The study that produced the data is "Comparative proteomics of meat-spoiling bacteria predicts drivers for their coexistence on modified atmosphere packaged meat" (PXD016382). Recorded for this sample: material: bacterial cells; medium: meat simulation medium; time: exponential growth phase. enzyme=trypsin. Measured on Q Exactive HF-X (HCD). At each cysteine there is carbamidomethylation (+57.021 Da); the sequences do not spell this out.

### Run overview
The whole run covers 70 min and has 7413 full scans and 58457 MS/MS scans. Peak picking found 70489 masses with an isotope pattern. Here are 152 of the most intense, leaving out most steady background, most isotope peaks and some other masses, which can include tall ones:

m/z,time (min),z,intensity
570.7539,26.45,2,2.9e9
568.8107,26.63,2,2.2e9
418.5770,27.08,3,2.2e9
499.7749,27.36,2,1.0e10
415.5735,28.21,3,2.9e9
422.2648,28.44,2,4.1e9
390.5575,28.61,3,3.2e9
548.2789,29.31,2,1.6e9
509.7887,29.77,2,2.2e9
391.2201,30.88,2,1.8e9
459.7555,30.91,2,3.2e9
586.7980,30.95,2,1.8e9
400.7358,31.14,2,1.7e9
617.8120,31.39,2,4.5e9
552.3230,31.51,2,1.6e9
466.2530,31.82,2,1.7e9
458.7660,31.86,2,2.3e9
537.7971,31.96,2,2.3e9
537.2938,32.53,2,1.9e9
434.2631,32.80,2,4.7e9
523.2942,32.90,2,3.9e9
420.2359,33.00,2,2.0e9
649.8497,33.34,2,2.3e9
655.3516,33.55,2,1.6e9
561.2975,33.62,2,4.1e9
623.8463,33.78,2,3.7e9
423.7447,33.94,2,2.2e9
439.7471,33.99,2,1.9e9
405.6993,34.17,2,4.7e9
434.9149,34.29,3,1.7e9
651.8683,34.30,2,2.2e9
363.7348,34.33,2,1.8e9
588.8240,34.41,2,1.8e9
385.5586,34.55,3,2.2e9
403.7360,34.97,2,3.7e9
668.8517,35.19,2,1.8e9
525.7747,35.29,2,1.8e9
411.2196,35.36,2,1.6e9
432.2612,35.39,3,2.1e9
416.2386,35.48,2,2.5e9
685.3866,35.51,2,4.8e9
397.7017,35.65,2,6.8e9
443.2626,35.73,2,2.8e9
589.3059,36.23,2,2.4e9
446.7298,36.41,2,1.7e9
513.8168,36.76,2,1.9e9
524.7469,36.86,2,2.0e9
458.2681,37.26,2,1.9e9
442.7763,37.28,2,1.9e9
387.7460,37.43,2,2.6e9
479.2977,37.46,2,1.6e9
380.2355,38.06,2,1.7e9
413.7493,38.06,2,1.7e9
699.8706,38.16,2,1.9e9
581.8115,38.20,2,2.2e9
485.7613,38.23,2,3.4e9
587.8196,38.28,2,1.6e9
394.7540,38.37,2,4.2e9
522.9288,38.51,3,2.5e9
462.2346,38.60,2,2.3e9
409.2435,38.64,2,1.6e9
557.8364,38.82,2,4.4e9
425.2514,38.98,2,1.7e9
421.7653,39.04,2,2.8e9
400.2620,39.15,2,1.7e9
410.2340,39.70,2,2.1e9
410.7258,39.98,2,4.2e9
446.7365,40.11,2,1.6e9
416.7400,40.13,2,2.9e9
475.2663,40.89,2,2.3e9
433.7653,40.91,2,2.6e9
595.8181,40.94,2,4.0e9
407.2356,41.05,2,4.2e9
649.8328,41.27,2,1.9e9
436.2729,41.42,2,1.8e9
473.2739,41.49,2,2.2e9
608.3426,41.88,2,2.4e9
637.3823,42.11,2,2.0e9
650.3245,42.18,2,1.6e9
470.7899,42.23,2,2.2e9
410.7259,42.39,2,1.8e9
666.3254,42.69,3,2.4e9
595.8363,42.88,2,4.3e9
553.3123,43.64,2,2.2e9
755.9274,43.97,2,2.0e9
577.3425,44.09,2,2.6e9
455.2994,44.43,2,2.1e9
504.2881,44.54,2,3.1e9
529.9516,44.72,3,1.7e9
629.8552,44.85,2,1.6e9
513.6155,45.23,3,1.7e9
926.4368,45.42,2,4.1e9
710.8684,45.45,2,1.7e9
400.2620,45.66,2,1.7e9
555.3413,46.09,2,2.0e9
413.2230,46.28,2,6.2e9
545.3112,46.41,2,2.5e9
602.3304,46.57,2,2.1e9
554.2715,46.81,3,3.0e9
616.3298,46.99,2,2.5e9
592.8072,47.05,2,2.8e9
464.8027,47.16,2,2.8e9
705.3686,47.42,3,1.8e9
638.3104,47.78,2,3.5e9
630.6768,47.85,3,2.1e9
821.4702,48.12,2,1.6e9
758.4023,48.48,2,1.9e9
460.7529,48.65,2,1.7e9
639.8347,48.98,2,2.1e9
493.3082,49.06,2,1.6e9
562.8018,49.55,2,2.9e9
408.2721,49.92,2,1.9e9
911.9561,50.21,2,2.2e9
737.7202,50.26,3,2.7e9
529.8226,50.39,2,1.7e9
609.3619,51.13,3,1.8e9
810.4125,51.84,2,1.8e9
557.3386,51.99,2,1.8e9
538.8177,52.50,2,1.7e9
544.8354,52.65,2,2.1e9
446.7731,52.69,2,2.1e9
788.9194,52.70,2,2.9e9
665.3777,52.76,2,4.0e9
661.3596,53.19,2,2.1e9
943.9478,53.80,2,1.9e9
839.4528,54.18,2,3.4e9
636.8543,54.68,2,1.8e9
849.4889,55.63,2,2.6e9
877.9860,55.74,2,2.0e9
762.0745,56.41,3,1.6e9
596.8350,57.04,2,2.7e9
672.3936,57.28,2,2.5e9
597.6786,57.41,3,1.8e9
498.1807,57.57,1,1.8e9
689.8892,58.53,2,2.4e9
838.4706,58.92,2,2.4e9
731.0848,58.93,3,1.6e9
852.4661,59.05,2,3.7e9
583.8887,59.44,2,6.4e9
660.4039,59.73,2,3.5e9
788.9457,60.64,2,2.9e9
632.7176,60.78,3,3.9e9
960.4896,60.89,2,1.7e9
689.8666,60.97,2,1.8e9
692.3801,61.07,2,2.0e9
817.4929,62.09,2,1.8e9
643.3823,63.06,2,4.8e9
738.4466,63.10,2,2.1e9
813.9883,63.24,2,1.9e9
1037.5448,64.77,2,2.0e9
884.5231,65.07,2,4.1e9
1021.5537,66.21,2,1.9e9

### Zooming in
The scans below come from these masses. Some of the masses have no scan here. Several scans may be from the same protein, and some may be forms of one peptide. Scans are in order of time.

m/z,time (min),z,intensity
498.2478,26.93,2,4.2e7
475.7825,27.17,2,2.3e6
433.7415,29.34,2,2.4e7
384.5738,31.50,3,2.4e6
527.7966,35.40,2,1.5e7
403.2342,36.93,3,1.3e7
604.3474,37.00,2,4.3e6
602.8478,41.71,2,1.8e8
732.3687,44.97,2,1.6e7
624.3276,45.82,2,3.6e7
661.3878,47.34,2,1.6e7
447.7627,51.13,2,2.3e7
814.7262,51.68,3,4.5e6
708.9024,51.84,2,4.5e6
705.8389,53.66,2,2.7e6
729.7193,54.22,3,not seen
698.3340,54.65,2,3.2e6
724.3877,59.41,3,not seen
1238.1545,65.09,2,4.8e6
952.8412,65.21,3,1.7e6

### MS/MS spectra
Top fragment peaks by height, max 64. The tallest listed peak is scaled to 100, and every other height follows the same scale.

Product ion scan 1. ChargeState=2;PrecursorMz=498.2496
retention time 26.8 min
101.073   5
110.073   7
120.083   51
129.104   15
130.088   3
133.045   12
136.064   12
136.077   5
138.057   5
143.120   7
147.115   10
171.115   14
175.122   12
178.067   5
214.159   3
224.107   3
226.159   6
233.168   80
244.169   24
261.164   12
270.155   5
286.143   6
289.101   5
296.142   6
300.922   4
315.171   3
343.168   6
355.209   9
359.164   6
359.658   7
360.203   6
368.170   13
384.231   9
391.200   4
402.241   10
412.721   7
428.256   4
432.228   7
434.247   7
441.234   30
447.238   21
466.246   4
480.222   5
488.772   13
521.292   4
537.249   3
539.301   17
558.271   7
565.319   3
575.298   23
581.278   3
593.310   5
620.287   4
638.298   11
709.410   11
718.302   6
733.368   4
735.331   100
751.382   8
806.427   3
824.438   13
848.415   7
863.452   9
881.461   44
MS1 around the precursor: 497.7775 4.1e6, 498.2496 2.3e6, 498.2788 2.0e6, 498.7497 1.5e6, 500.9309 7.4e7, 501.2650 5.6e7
Likeliest peptide: FICQSANR (99%)
Matched peaks:
* 175.12 = y1
* 360.20 = y3
* 447.24 = y4
* 575.30 = y5
* 735.33 = y6
* 368.17 = y6^2+
* 848.42 = y7
* 261.16 = b2
* 558.27 = y5-NH3
* 718.30 = y6-NH3
* 359.16 = y6-H2O^2+
* 359.66 = y6-NH3^2+
* 233.17 = a2
* 289.10 = internal CQ
* 101.07 = imm(Q)
* 120.08 = imm(F)
* 133.05 = imm(C(cam))

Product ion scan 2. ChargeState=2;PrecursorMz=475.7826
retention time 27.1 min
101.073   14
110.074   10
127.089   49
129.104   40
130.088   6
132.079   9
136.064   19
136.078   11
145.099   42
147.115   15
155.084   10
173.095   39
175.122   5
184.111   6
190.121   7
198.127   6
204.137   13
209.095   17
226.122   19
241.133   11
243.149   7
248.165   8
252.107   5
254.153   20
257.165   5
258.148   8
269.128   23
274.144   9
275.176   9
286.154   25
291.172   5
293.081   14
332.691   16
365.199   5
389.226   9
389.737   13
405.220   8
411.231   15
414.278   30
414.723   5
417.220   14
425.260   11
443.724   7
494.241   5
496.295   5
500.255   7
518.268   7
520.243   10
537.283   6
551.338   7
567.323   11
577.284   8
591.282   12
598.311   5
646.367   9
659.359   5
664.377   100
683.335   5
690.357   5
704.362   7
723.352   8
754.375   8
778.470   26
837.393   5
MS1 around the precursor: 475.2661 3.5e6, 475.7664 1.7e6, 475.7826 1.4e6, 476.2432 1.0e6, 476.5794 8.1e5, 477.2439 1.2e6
Likeliest peptide: TAINHPLGK (99%)
Matched peaks:
* 147.12 = y1
* 204.14 = y2
* 414.28 = y4
* 551.34 = y5
* 778.47 = y7
* 389.74 = y7^2+
* 425.26 = y8^2+
* 173.10 = b2
* 537.28 = b5
* 129.10 = y1-H2O
* 130.09 = y1-NH3
* 155.08 = b2-H2O
* 145.10 = a2
* 365.20 = internal INH
* 110.07 = imm(H)
Probable co-eluting peptide: LHDGATQLADGSNK [z=3] - b5 494.24, y5 520.24, y6 591.28, b7 723.35

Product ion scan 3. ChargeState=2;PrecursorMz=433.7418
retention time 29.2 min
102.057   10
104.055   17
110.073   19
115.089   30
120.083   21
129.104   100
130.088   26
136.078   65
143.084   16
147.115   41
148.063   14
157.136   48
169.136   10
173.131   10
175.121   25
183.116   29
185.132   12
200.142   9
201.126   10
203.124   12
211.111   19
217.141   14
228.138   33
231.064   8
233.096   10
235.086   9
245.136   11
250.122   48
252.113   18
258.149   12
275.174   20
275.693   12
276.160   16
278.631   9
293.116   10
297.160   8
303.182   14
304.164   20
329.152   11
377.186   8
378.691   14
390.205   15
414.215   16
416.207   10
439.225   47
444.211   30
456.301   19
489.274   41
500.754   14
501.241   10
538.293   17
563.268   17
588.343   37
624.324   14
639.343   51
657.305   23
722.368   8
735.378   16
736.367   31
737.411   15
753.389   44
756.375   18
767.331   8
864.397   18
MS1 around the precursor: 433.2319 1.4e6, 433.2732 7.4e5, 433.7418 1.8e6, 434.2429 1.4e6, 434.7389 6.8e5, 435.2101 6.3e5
Likeliest peptide: LNTVYEK (98%)
Matched peaks:
* 147.12 = y1
* 276.16 = y2
* 439.23 = y3
* 538.29 = y4
* 639.34 = y5
* 753.39 = y6
* 228.14 = b2
* 129.10 = y1-H2O
* 130.09 = y1-NH3
* 258.15 = y2-H2O
* 735.38 = y6-H2O
* 736.37 = y6-NH3
* 211.11 = b2-NH3
* 200.14 = a2
* 102.06 = imm(E)
* 136.08 = imm(Y)

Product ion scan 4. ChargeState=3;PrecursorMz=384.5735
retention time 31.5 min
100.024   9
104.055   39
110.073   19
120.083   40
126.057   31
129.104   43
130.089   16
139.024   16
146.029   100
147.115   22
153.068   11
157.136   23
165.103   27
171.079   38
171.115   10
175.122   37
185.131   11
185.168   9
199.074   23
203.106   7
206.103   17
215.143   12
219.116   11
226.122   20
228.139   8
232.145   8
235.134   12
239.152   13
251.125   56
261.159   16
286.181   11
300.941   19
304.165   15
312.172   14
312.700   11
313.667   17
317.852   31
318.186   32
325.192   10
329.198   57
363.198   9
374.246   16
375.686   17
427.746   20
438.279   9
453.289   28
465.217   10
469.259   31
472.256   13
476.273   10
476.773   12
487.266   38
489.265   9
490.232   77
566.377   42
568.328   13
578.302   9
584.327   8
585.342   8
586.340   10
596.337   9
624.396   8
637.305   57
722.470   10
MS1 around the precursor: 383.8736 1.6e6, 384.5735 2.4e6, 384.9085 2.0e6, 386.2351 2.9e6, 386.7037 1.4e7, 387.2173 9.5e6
Likeliest peptide: KPQVLVGTPGR (99%)
Matched peaks:
* 175.12 = y1
* 232.15 = y2
* 329.20 = y3
* 165.10 = y3^2+
* 487.27 = y5
* 586.34 = y6
* 453.29 = b4
* 566.38 = b5
* 722.47 = b7
* 312.17 = y3-NH3
* 469.26 = y5-H2O
* 235.13 = y5-H2O^2+
* 568.33 = y6-H2O
* 325.19 = internal PQV
* 438.28 = internal PQVL

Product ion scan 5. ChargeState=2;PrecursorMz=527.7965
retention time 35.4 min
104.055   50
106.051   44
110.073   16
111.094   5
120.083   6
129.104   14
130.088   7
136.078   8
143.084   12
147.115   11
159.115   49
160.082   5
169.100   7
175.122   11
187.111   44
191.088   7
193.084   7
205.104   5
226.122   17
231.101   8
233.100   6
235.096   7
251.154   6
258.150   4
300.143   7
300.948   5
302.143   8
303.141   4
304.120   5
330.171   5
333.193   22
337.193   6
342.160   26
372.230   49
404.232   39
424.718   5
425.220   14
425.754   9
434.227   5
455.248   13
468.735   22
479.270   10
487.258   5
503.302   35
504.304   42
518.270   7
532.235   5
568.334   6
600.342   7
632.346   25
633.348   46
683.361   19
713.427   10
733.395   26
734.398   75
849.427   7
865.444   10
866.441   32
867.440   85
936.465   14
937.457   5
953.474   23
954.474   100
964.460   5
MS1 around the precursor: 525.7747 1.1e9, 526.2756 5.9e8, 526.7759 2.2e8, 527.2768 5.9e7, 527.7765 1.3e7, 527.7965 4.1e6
Likeliest peptide: FGHLIDPQK (90%)
Matched peaks:
* 147.12 = y1
* 372.23 = y3
* 487.26 = y4
* 600.34 = y5
* 713.43 = y6
* 425.75 = y7^2+
* 342.16 = b3
* 455.25 = b4
* 568.33 = b5
* 683.36 = b6
* 129.10 = y1-H2O
* 130.09 = y1-NH3
* 258.15 = y2-NH3
* 110.07 = imm(H)
* 120.08 = imm(F)

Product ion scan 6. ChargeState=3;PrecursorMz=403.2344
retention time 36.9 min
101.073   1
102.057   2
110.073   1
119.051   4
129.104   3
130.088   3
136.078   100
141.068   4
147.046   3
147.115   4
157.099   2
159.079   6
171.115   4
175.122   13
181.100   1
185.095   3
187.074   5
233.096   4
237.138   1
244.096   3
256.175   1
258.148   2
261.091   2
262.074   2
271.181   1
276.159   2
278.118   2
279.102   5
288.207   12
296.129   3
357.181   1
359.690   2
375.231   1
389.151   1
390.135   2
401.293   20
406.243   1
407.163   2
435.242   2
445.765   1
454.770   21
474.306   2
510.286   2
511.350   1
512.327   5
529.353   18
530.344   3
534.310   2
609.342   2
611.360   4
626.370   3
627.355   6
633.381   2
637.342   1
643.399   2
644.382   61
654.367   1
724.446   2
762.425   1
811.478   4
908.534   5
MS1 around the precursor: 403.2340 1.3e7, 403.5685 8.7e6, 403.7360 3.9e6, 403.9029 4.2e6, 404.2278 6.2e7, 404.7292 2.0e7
Likeliest peptide: IGEPSIHVVEK (90%)
Matched peaks:
* 147.12 = y1
* 276.16 = y2
* 375.23 = y3
* 611.36 = y5
* 724.45 = y6
* 811.48 = y7
* 406.24 = y7^2+
* 908.53 = y8
* 454.77 = y8^2+
* 171.12 = b2
* 129.10 = y1-H2O
* 130.09 = y1-NH3
* 258.15 = y2-H2O
* 445.77 = y8-H2O^2+
* 510.29 = y9-H2O^2+
* 102.06 = imm(E)
* 110.07 = imm(H)

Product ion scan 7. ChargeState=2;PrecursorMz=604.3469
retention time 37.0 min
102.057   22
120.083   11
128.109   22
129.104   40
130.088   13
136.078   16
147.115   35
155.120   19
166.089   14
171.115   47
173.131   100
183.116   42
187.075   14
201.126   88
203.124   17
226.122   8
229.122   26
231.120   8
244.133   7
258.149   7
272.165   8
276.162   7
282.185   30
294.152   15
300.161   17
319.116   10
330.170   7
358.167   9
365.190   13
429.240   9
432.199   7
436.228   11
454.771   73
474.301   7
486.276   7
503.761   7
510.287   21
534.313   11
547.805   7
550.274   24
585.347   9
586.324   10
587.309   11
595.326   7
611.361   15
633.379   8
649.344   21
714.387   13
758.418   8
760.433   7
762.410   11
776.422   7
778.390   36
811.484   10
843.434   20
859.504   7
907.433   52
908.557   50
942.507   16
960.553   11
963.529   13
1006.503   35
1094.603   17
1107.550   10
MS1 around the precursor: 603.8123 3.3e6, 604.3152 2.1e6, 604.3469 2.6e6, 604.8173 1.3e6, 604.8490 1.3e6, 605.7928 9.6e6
Same neutral mass as scan 6, in a different charge state and at about the same time. The peaks in common include that scan's b2, y1, y2, y5, y7 and y8^2+.
Likeliest peptide: IGEPSIHVVEK (99%)
Matched peaks:
* 147.12 = y1
* 276.16 = y2
* 474.30 = y4
* 611.36 = y5
* 811.48 = y7
* 454.77 = y8^2+
* 1094.60 = y10
* 547.81 = y10^2+
* 171.12 = b2
* 300.16 = b3
* 129.10 = y1-H2O
* 130.09 = y1-NH3
* 258.15 = y2-H2O
* 510.29 = y9-H2O^2+
* 272.17 = a3
* 534.31 = internal PSIHV
* 633.38 = internal PSIHVV
* 102.06 = imm(E)
Probable co-eluting peptide: VTVEEVNAAM[+15.9949]K [z=2] - b2 201.13, y2 294.15, y3 365.19, b4 429.24, y4 436.23, y5 550.27, y6 649.34, y7 778.39, y8 907.43, y9 1006.50, y10 1107.55

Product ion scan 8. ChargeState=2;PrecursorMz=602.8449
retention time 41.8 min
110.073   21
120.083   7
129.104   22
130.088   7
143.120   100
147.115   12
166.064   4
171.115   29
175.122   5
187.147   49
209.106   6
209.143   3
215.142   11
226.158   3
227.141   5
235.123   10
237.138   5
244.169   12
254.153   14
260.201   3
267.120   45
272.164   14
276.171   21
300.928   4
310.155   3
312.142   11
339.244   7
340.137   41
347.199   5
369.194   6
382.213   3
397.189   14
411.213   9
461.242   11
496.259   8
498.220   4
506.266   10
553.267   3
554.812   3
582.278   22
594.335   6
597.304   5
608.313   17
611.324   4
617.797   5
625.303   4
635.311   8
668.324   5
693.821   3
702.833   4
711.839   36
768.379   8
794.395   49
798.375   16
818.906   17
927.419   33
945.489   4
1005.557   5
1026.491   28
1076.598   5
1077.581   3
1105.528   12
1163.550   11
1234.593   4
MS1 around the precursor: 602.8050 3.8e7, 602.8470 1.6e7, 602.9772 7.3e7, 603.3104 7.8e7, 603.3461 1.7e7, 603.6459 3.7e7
Likeliest peptide: KAAENVANFLK (60%)
Matched peaks:
* 147.12 = y1
* 260.20 = y2
* 945.49 = b9
* 130.09 = y1-NH3
* 254.15 = b3-NH3
* 382.21 = b4-H2O
* 496.26 = b5-H2O
* 594.34 = parent-NH3^2+
* 120.08 = imm(F)

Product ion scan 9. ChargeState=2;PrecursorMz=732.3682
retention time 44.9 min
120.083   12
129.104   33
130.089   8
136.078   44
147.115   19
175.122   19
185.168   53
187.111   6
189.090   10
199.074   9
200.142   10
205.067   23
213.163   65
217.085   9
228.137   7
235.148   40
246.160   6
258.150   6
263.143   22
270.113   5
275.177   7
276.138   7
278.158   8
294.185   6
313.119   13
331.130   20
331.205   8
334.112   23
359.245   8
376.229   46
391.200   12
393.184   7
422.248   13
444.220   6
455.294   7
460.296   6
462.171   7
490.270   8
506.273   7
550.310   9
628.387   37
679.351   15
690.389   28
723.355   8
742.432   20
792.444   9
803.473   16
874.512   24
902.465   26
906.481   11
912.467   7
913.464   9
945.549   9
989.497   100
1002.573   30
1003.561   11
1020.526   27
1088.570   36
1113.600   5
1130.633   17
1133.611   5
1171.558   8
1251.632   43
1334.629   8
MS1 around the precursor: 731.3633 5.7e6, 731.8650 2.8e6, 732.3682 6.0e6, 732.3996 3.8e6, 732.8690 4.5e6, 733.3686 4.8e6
Likeliest peptide: M[+15.9949]GEQGAAISLVTDR (90%); alternatively DTNLNNLEQFQK (5%)
More than one peptide fits the precursor and some of the fragments.
Matched peaks (top candidate):
* 175.12 = y1
* 391.20 = y3
* 490.27 = y4
* 690.39 = y6
* 803.47 = y7
* 874.51 = y8
* 945.55 = y9
* 1002.57 = y10
* 1130.63 = y11
* 205.07 = b2
* 334.11 = b3
* 462.17 = b4
* 1113.60 = y11-NH3
* 270.11 = b3-CH4SO
Probable co-eluting peptide: IVYVSCNPATLAR [z=2] - b2 213.16, y2 246.16, y3 359.25, b3 376.23, y4 460.30, y6 628.39, y7 742.43, y8 902.47, y9 989.50, y10 1088.57, y11 1251.63

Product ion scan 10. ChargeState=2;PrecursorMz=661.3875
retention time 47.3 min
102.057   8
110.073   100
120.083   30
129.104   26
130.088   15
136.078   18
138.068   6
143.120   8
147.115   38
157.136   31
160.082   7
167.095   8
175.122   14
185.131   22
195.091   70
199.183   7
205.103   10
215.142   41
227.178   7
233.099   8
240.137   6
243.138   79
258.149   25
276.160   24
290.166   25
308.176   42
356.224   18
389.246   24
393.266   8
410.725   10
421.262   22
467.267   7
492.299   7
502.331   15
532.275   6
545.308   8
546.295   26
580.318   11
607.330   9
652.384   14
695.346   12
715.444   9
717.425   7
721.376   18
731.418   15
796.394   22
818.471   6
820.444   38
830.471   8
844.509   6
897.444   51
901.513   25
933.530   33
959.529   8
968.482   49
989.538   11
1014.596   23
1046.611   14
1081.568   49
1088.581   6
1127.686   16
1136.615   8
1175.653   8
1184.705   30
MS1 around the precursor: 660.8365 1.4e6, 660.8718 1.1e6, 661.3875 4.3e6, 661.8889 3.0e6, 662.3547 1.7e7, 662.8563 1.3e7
Likeliest peptide: HGLIADNVLLEK (99%)
Matched peaks:
* 147.12 = y1
* 276.16 = y2
* 389.25 = y3
* 502.33 = y4
* 715.44 = y6
* 830.47 = y7
* 901.51 = y8
* 1014.60 = y9
* 1127.69 = y10
* 1184.71 = y11
* 195.09 = b2
* 308.18 = b3
* 421.26 = b4
* 492.30 = b5
* 607.33 = b6
* 721.38 = b7
* 820.44 = b8
* 410.73 = b8^2+
* 933.53 = b9
* 467.27 = b9^2+
* 1046.61 = b10
* 1175.65 = b11
* 129.10 = y1-H2O
* 130.09 = y1-NH3
* 258.15 = y2-H2O
* 290.17 = b3-H2O
* 167.10 = a2
* 393.27 = a4
* 652.38 = parent-H2O^2+
* 157.14 = internal IA-CO
* 185.13 = internal IA
* 199.18 = internal LI-CO
* 227.18 = internal LI
* 102.06 = imm(E)
* 110.07 = imm(H)
Probable co-eluting peptide: LELATTDEYIR [z=2] - y1 175.12, b2 243.14, b3 356.22, y4 580.32, y5 695.35, y6 796.39, y7 897.44, y8 968.48, y9 1081.57

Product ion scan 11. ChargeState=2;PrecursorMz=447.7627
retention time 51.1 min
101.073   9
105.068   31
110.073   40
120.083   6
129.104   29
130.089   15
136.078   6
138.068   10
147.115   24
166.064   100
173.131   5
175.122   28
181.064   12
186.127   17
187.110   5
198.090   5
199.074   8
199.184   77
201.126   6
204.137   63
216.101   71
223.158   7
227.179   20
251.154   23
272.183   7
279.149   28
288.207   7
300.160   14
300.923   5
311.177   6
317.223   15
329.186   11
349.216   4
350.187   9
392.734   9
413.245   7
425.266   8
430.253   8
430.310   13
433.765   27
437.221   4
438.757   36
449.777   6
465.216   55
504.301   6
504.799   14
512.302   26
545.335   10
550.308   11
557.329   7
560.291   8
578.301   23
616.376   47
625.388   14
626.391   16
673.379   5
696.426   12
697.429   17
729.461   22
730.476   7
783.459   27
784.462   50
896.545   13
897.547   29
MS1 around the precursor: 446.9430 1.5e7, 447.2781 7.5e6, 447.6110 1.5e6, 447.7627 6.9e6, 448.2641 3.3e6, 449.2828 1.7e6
Likeliest peptide: unidentified

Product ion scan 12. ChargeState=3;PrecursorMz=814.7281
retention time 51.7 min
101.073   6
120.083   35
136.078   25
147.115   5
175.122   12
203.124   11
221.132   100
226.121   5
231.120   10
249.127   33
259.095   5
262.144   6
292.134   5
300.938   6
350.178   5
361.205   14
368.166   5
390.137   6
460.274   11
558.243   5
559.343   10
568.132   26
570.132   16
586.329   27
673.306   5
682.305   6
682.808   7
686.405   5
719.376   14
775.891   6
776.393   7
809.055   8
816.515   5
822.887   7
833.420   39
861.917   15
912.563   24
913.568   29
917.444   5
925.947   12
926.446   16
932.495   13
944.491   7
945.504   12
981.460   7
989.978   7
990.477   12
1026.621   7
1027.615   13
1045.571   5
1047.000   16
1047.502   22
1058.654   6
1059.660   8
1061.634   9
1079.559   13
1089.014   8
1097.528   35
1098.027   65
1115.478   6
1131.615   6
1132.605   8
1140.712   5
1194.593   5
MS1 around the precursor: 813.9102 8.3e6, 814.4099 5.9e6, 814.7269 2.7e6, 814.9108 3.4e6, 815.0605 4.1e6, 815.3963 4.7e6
Likeliest peptide: TFTNQQGDREADFVNCVVWR (99%)
Matched peaks:
* 175.12 = y1
* 361.21 = y2
* 460.27 = y3
* 559.34 = y4
* 719.38 = y5
* 833.42 = y6
* 932.50 = y7
* 1079.56 = y8
* 1194.59 = y9
* 775.89 = y12^2+
* 861.92 = y14^2+
* 925.95 = y15^2+
* 989.98 = y16^2+
* 1047.00 = y17^2+
* 1097.53 = y18^2+
* 249.13 = b2
* 350.18 = b3
* 682.31 = b12^2+
* 981.46 = y16-NH3^2+
* 1089.01 = y18-NH3^2+
* 673.31 = b12-H2O^2+
* 221.13 = a2
* 809.06 = parent-NH3^3+
* 101.07 = imm(Q)
* 120.08 = imm(F)
* 682.81 = b12^2+ 13C
* 776.39 = y12^2+ 13C
* 926.45 = y15^2+ 13C
* 990.48 = y16^2+ 13C
* 1047.50 = y17^2+ 13C
* 1098.03 = y18^2+ 13C

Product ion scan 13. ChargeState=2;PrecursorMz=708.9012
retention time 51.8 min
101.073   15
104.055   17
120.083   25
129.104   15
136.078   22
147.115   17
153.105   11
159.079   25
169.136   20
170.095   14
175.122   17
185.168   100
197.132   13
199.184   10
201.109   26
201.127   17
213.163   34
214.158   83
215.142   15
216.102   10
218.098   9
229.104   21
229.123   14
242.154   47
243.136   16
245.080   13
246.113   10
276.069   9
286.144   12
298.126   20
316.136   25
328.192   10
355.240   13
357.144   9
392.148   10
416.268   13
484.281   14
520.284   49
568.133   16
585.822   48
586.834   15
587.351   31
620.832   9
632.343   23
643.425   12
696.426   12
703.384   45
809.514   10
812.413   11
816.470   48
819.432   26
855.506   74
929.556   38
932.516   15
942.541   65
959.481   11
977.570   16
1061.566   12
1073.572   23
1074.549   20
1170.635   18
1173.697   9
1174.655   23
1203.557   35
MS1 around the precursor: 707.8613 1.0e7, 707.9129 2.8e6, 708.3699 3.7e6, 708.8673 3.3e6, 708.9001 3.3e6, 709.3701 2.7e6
Likeliest peptide: GETSLLLATDVAAR (90%)
Matched peaks:
* 175.12 = y1
* 416.27 = y4
* 632.34 = y6
* 703.38 = y7
* 816.47 = y8
* 929.56 = y9
* 357.14 = b4-H2O
* 159.08 = a2

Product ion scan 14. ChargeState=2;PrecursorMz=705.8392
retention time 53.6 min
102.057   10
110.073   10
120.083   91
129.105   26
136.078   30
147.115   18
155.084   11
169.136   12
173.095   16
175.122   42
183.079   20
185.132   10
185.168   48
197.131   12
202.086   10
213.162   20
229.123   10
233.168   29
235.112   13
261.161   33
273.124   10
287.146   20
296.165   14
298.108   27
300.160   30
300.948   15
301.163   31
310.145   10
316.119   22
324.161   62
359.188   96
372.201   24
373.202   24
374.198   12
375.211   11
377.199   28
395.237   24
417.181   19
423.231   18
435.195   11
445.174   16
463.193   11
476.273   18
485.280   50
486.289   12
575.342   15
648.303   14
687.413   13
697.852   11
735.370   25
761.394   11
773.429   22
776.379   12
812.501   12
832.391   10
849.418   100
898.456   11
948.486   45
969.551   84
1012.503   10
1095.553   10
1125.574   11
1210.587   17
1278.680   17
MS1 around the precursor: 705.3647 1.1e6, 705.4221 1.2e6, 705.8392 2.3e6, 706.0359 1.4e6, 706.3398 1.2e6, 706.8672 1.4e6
Likeliest peptide: EADFVNCVVW[+15.9949]R (90%)
Matched peaks:
* 175.12 = y1
* 377.20 = y2
* 476.27 = y3
* 575.34 = y4
* 735.37 = y5
* 849.42 = y6
* 948.49 = y7
* 1095.55 = y8
* 1210.59 = y9
* 316.12 = b3
* 463.19 = b4
* 359.19 = y2-H2O
* 832.39 = y6-NH3
* 183.08 = b2-H2O
* 298.11 = b3-H2O
* 445.17 = b4-H2O
* 102.06 = a1
* 173.10 = a2
* 435.20 = a4
* 120.08 = imm(F)

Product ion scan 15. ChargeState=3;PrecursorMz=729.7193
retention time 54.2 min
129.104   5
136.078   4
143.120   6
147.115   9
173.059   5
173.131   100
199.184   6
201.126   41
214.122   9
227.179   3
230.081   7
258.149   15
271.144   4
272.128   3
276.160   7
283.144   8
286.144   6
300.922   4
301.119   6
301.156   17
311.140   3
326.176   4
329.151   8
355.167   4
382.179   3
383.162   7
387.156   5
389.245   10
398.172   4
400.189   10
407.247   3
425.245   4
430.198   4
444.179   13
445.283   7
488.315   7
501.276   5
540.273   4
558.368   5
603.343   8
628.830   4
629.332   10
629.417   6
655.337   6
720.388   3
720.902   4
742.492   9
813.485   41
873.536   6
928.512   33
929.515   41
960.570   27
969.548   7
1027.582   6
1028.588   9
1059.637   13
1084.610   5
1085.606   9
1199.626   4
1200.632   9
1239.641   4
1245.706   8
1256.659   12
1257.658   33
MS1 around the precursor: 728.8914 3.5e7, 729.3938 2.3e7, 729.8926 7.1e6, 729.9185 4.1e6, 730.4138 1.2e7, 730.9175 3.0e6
Likeliest peptide: GIDFIQM[+15.9949]PTTILAHDSAVGGK (40%)
Matched peaks:
* 147.12 = y1
* 286.14 = b3
* 501.28 = y6-NH3
* 143.12 = a2
* 258.15 = a3

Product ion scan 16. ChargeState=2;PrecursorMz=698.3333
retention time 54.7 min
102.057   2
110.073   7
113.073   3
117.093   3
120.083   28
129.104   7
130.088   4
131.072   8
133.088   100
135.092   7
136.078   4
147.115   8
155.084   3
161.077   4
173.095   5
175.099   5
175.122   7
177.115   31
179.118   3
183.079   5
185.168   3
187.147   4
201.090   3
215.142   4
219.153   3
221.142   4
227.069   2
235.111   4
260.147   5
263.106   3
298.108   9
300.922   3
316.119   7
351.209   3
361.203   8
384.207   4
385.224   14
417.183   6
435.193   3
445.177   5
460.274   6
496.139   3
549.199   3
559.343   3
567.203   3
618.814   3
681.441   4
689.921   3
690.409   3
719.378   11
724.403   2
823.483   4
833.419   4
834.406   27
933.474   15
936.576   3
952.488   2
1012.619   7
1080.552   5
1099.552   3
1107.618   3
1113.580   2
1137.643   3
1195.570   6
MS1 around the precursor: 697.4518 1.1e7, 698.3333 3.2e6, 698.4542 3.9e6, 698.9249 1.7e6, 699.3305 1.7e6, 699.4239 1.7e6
Against scan 14, the neutral mass is about 15.01 Da lighter. The peaks in common include that scan's b3 and y1. Moved by the same mass: scan 14's y6 to 834.41, y7 to 933.47, y8 to 1080.55, y9 to 1195.57.
Likeliest peptide: EADFVN[+0.9840]CVVWR (99%)
Matched peaks:
* 175.12 = y1
* 361.20 = y2
* 460.27 = y3
* 559.34 = y4
* 719.38 = y5
* 834.41 = y6
* 933.47 = y7
* 1080.55 = y8
* 1195.57 = y9
* 201.09 = b2
* 316.12 = b3
* 183.08 = b2-H2O
* 298.11 = b3-H2O
* 445.18 = b4-H2O
* 102.06 = a1
* 173.10 = a2
* 120.08 = imm(F)

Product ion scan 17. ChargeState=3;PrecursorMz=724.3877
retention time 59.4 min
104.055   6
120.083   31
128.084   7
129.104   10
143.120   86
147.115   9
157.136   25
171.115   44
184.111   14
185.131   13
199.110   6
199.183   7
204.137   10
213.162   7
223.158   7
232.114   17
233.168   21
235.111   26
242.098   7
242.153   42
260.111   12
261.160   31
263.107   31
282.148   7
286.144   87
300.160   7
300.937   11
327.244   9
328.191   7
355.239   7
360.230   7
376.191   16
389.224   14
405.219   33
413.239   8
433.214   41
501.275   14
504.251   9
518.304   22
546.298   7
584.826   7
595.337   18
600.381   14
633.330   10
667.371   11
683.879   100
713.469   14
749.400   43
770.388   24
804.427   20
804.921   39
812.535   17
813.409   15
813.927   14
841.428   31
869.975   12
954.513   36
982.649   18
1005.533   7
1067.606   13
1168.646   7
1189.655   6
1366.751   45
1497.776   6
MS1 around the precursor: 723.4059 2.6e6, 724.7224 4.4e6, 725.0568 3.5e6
Likeliest peptide: GIDFIQMPTTILAHDSAVGGK (99%)
Matched peaks:
* 147.12 = y1
* 204.14 = y2
* 261.16 = y3
* 360.23 = y4
* 518.30 = y6
* 633.33 = y7
* 770.39 = y8
* 841.43 = y9
* 954.51 = y10
* 1067.61 = y11
* 1168.65 = y12
* 584.83 = y12^2+
* 1366.75 = y14
* 683.88 = y14^2+
* 749.40 = y15^2+
* 869.98 = y17^2+
* 171.12 = b2
* 286.14 = b3
* 433.21 = b4
* 546.30 = b5
* 129.10 = y1-H2O
* 501.28 = y6-NH3
* 804.43 = y16-H2O^2+
* 804.92 = y16-NH3^2+
* 143.12 = a2
* 405.22 = a4
* 157.14 = internal LA-CO
* 185.13 = internal LA
* 199.11 = internal PT
* 232.11 = internal QM-CO
* 235.11 = internal DF-CO
* 242.15 = internal IQ
* 260.11 = internal QM
* 263.11 = internal DF
* 282.15 = internal PTT-H2O
* 300.16 = internal PTT
* 376.19 = internal IDF
* 389.22 = internal FIQ
* 504.25 = internal DFIQ
* 104.06 = imm(M)
* 120.08 = imm(F)

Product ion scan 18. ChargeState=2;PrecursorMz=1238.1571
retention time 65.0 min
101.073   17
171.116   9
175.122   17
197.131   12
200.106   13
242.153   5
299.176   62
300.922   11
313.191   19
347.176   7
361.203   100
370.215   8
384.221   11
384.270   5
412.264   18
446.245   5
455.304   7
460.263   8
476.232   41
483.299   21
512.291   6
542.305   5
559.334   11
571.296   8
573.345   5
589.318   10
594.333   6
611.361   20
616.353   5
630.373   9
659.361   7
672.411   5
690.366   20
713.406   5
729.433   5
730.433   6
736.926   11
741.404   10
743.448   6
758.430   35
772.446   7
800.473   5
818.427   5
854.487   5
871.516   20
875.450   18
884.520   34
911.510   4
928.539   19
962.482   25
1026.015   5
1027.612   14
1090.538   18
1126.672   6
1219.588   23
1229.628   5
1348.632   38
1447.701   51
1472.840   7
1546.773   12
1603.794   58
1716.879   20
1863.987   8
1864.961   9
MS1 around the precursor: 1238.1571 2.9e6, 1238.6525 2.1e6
Likeliest peptide: no peptide assigned

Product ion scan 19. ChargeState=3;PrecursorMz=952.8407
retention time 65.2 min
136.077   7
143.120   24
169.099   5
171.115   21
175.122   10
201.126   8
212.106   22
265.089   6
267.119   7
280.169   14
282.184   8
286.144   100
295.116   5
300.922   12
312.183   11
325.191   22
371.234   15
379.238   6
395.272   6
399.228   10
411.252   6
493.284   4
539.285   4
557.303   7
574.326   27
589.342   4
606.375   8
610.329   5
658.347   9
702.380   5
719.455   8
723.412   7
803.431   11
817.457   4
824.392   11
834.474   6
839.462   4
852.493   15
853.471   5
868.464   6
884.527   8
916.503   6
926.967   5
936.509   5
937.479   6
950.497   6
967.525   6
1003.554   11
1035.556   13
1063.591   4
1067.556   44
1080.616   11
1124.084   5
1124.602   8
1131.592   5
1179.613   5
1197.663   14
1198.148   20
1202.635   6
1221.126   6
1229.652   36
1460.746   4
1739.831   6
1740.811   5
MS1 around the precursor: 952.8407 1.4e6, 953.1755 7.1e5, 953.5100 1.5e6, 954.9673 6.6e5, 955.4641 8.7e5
Likeliest peptide: GIDLPNLPAIIQFDM[+15.9949]AQSLTQYVHR (99%)
Matched peaks:
* 175.12 = y1
* 312.18 = y2
* 411.25 = y3
* 574.33 = y4
* 702.38 = y5
* 803.43 = y6
* 916.50 = y7
* 1003.55 = y8
* 1131.59 = y9
* 1202.64 = y10
* 1739.83 = y14
* 926.97 = y15^2+
* 1067.56 = y18^2+
* 1124.08 = y19^2+
* 1229.65 = y21^2+
* 171.12 = b2
* 286.14 = b3
* 399.23 = b4
* 610.33 = b6
* 723.41 = b7
* 557.30 = y9-H2O^2+
* 1035.56 = y18-CH4SO^2+
* 1221.13 = y21-NH3^2+
* 143.12 = a2
* 371.23 = a4
* 169.10 = internal PA
* 201.13 = internal SL
* 212.11 = internal PN
* 282.18 = internal LPA
* 325.19 = internal LPN
* 395.27 = internal LPAI
* 493.28 = internal PNLPA
* 136.08 = imm(Y)

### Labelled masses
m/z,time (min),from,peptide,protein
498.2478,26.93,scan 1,FICQSANR,ATP-dependent helicase (A0A1D2L254)
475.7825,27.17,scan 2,TAINHPLGK,aroB
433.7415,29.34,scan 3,LNTVYEK,ATP-dependent helicase (A0A1D2L254)
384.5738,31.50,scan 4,KPQVLVGTPGR,ATP-dependent helicase (A0A1D2L254)
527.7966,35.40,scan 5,FGHLIDPQK,ATP-dependent helicase (A0A1D2L254)
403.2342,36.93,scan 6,IGEPSIHVVEK,aroB
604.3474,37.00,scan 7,IGEPSIHVVEK,aroB
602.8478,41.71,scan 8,KAAENVANFLK (uncertain),"ssbA, if the peptide is right"
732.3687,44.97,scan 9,M[+15.9949]GEQGAAISLVTDR,ATP-dependent helicase (A0A1D2L254)
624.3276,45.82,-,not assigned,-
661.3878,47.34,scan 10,HGLIADNVLLEK,aroB
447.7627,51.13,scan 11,not assigned,-
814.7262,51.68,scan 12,TFTNQQGDREADFVNCVVWR,ssbA
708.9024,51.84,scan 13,GETSLLLATDVAAR,ATP-dependent helicase (A0A1D2L254)
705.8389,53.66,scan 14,EADFVNCVVW[+15.9949]R,ssbA
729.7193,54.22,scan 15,GIDFIQM[+15.9949]PTTILAHDSAVGGK (only a guess),"aroB, if the peptide is right"
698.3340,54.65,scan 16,EADFVN[+0.9840]CVVWR,ssbA
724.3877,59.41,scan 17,GIDFIQMPTTILAHDSAVGGK,aroB
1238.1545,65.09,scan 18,not assigned,-
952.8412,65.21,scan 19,GIDLPNLPAIIQFDM[+15.9949]AQSLTQYVHR,ATP-dependent helicase (A0A1D2L254)

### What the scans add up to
- Scans 1, 3, 4, 5, 9, 13 and 19: 7 peptides of ATP-dependent helicase (BTBSAS_10292, A0A1D2L254). These scans cover residues 115-125, 162-169, 247-253, 283-321, 328-341 and 364-372 of its 374 residues.
- Scans 2, 6, 7, 10 and 17: 4 peptides of 3-dehydroquinate synthase (aroB, A0A1D2LLQ3). These scans cover residues 123-152, 189-200 and 338-348 of its 359 residues. Scan 15 may belong here too.
- Scans 12, 14 and 16: 2 peptides of Single-stranded DNA-binding protein (ssbA, A0A1D2M051). These scans cover residues 36-55 of its 179 residues. Scan 8 may belong here too.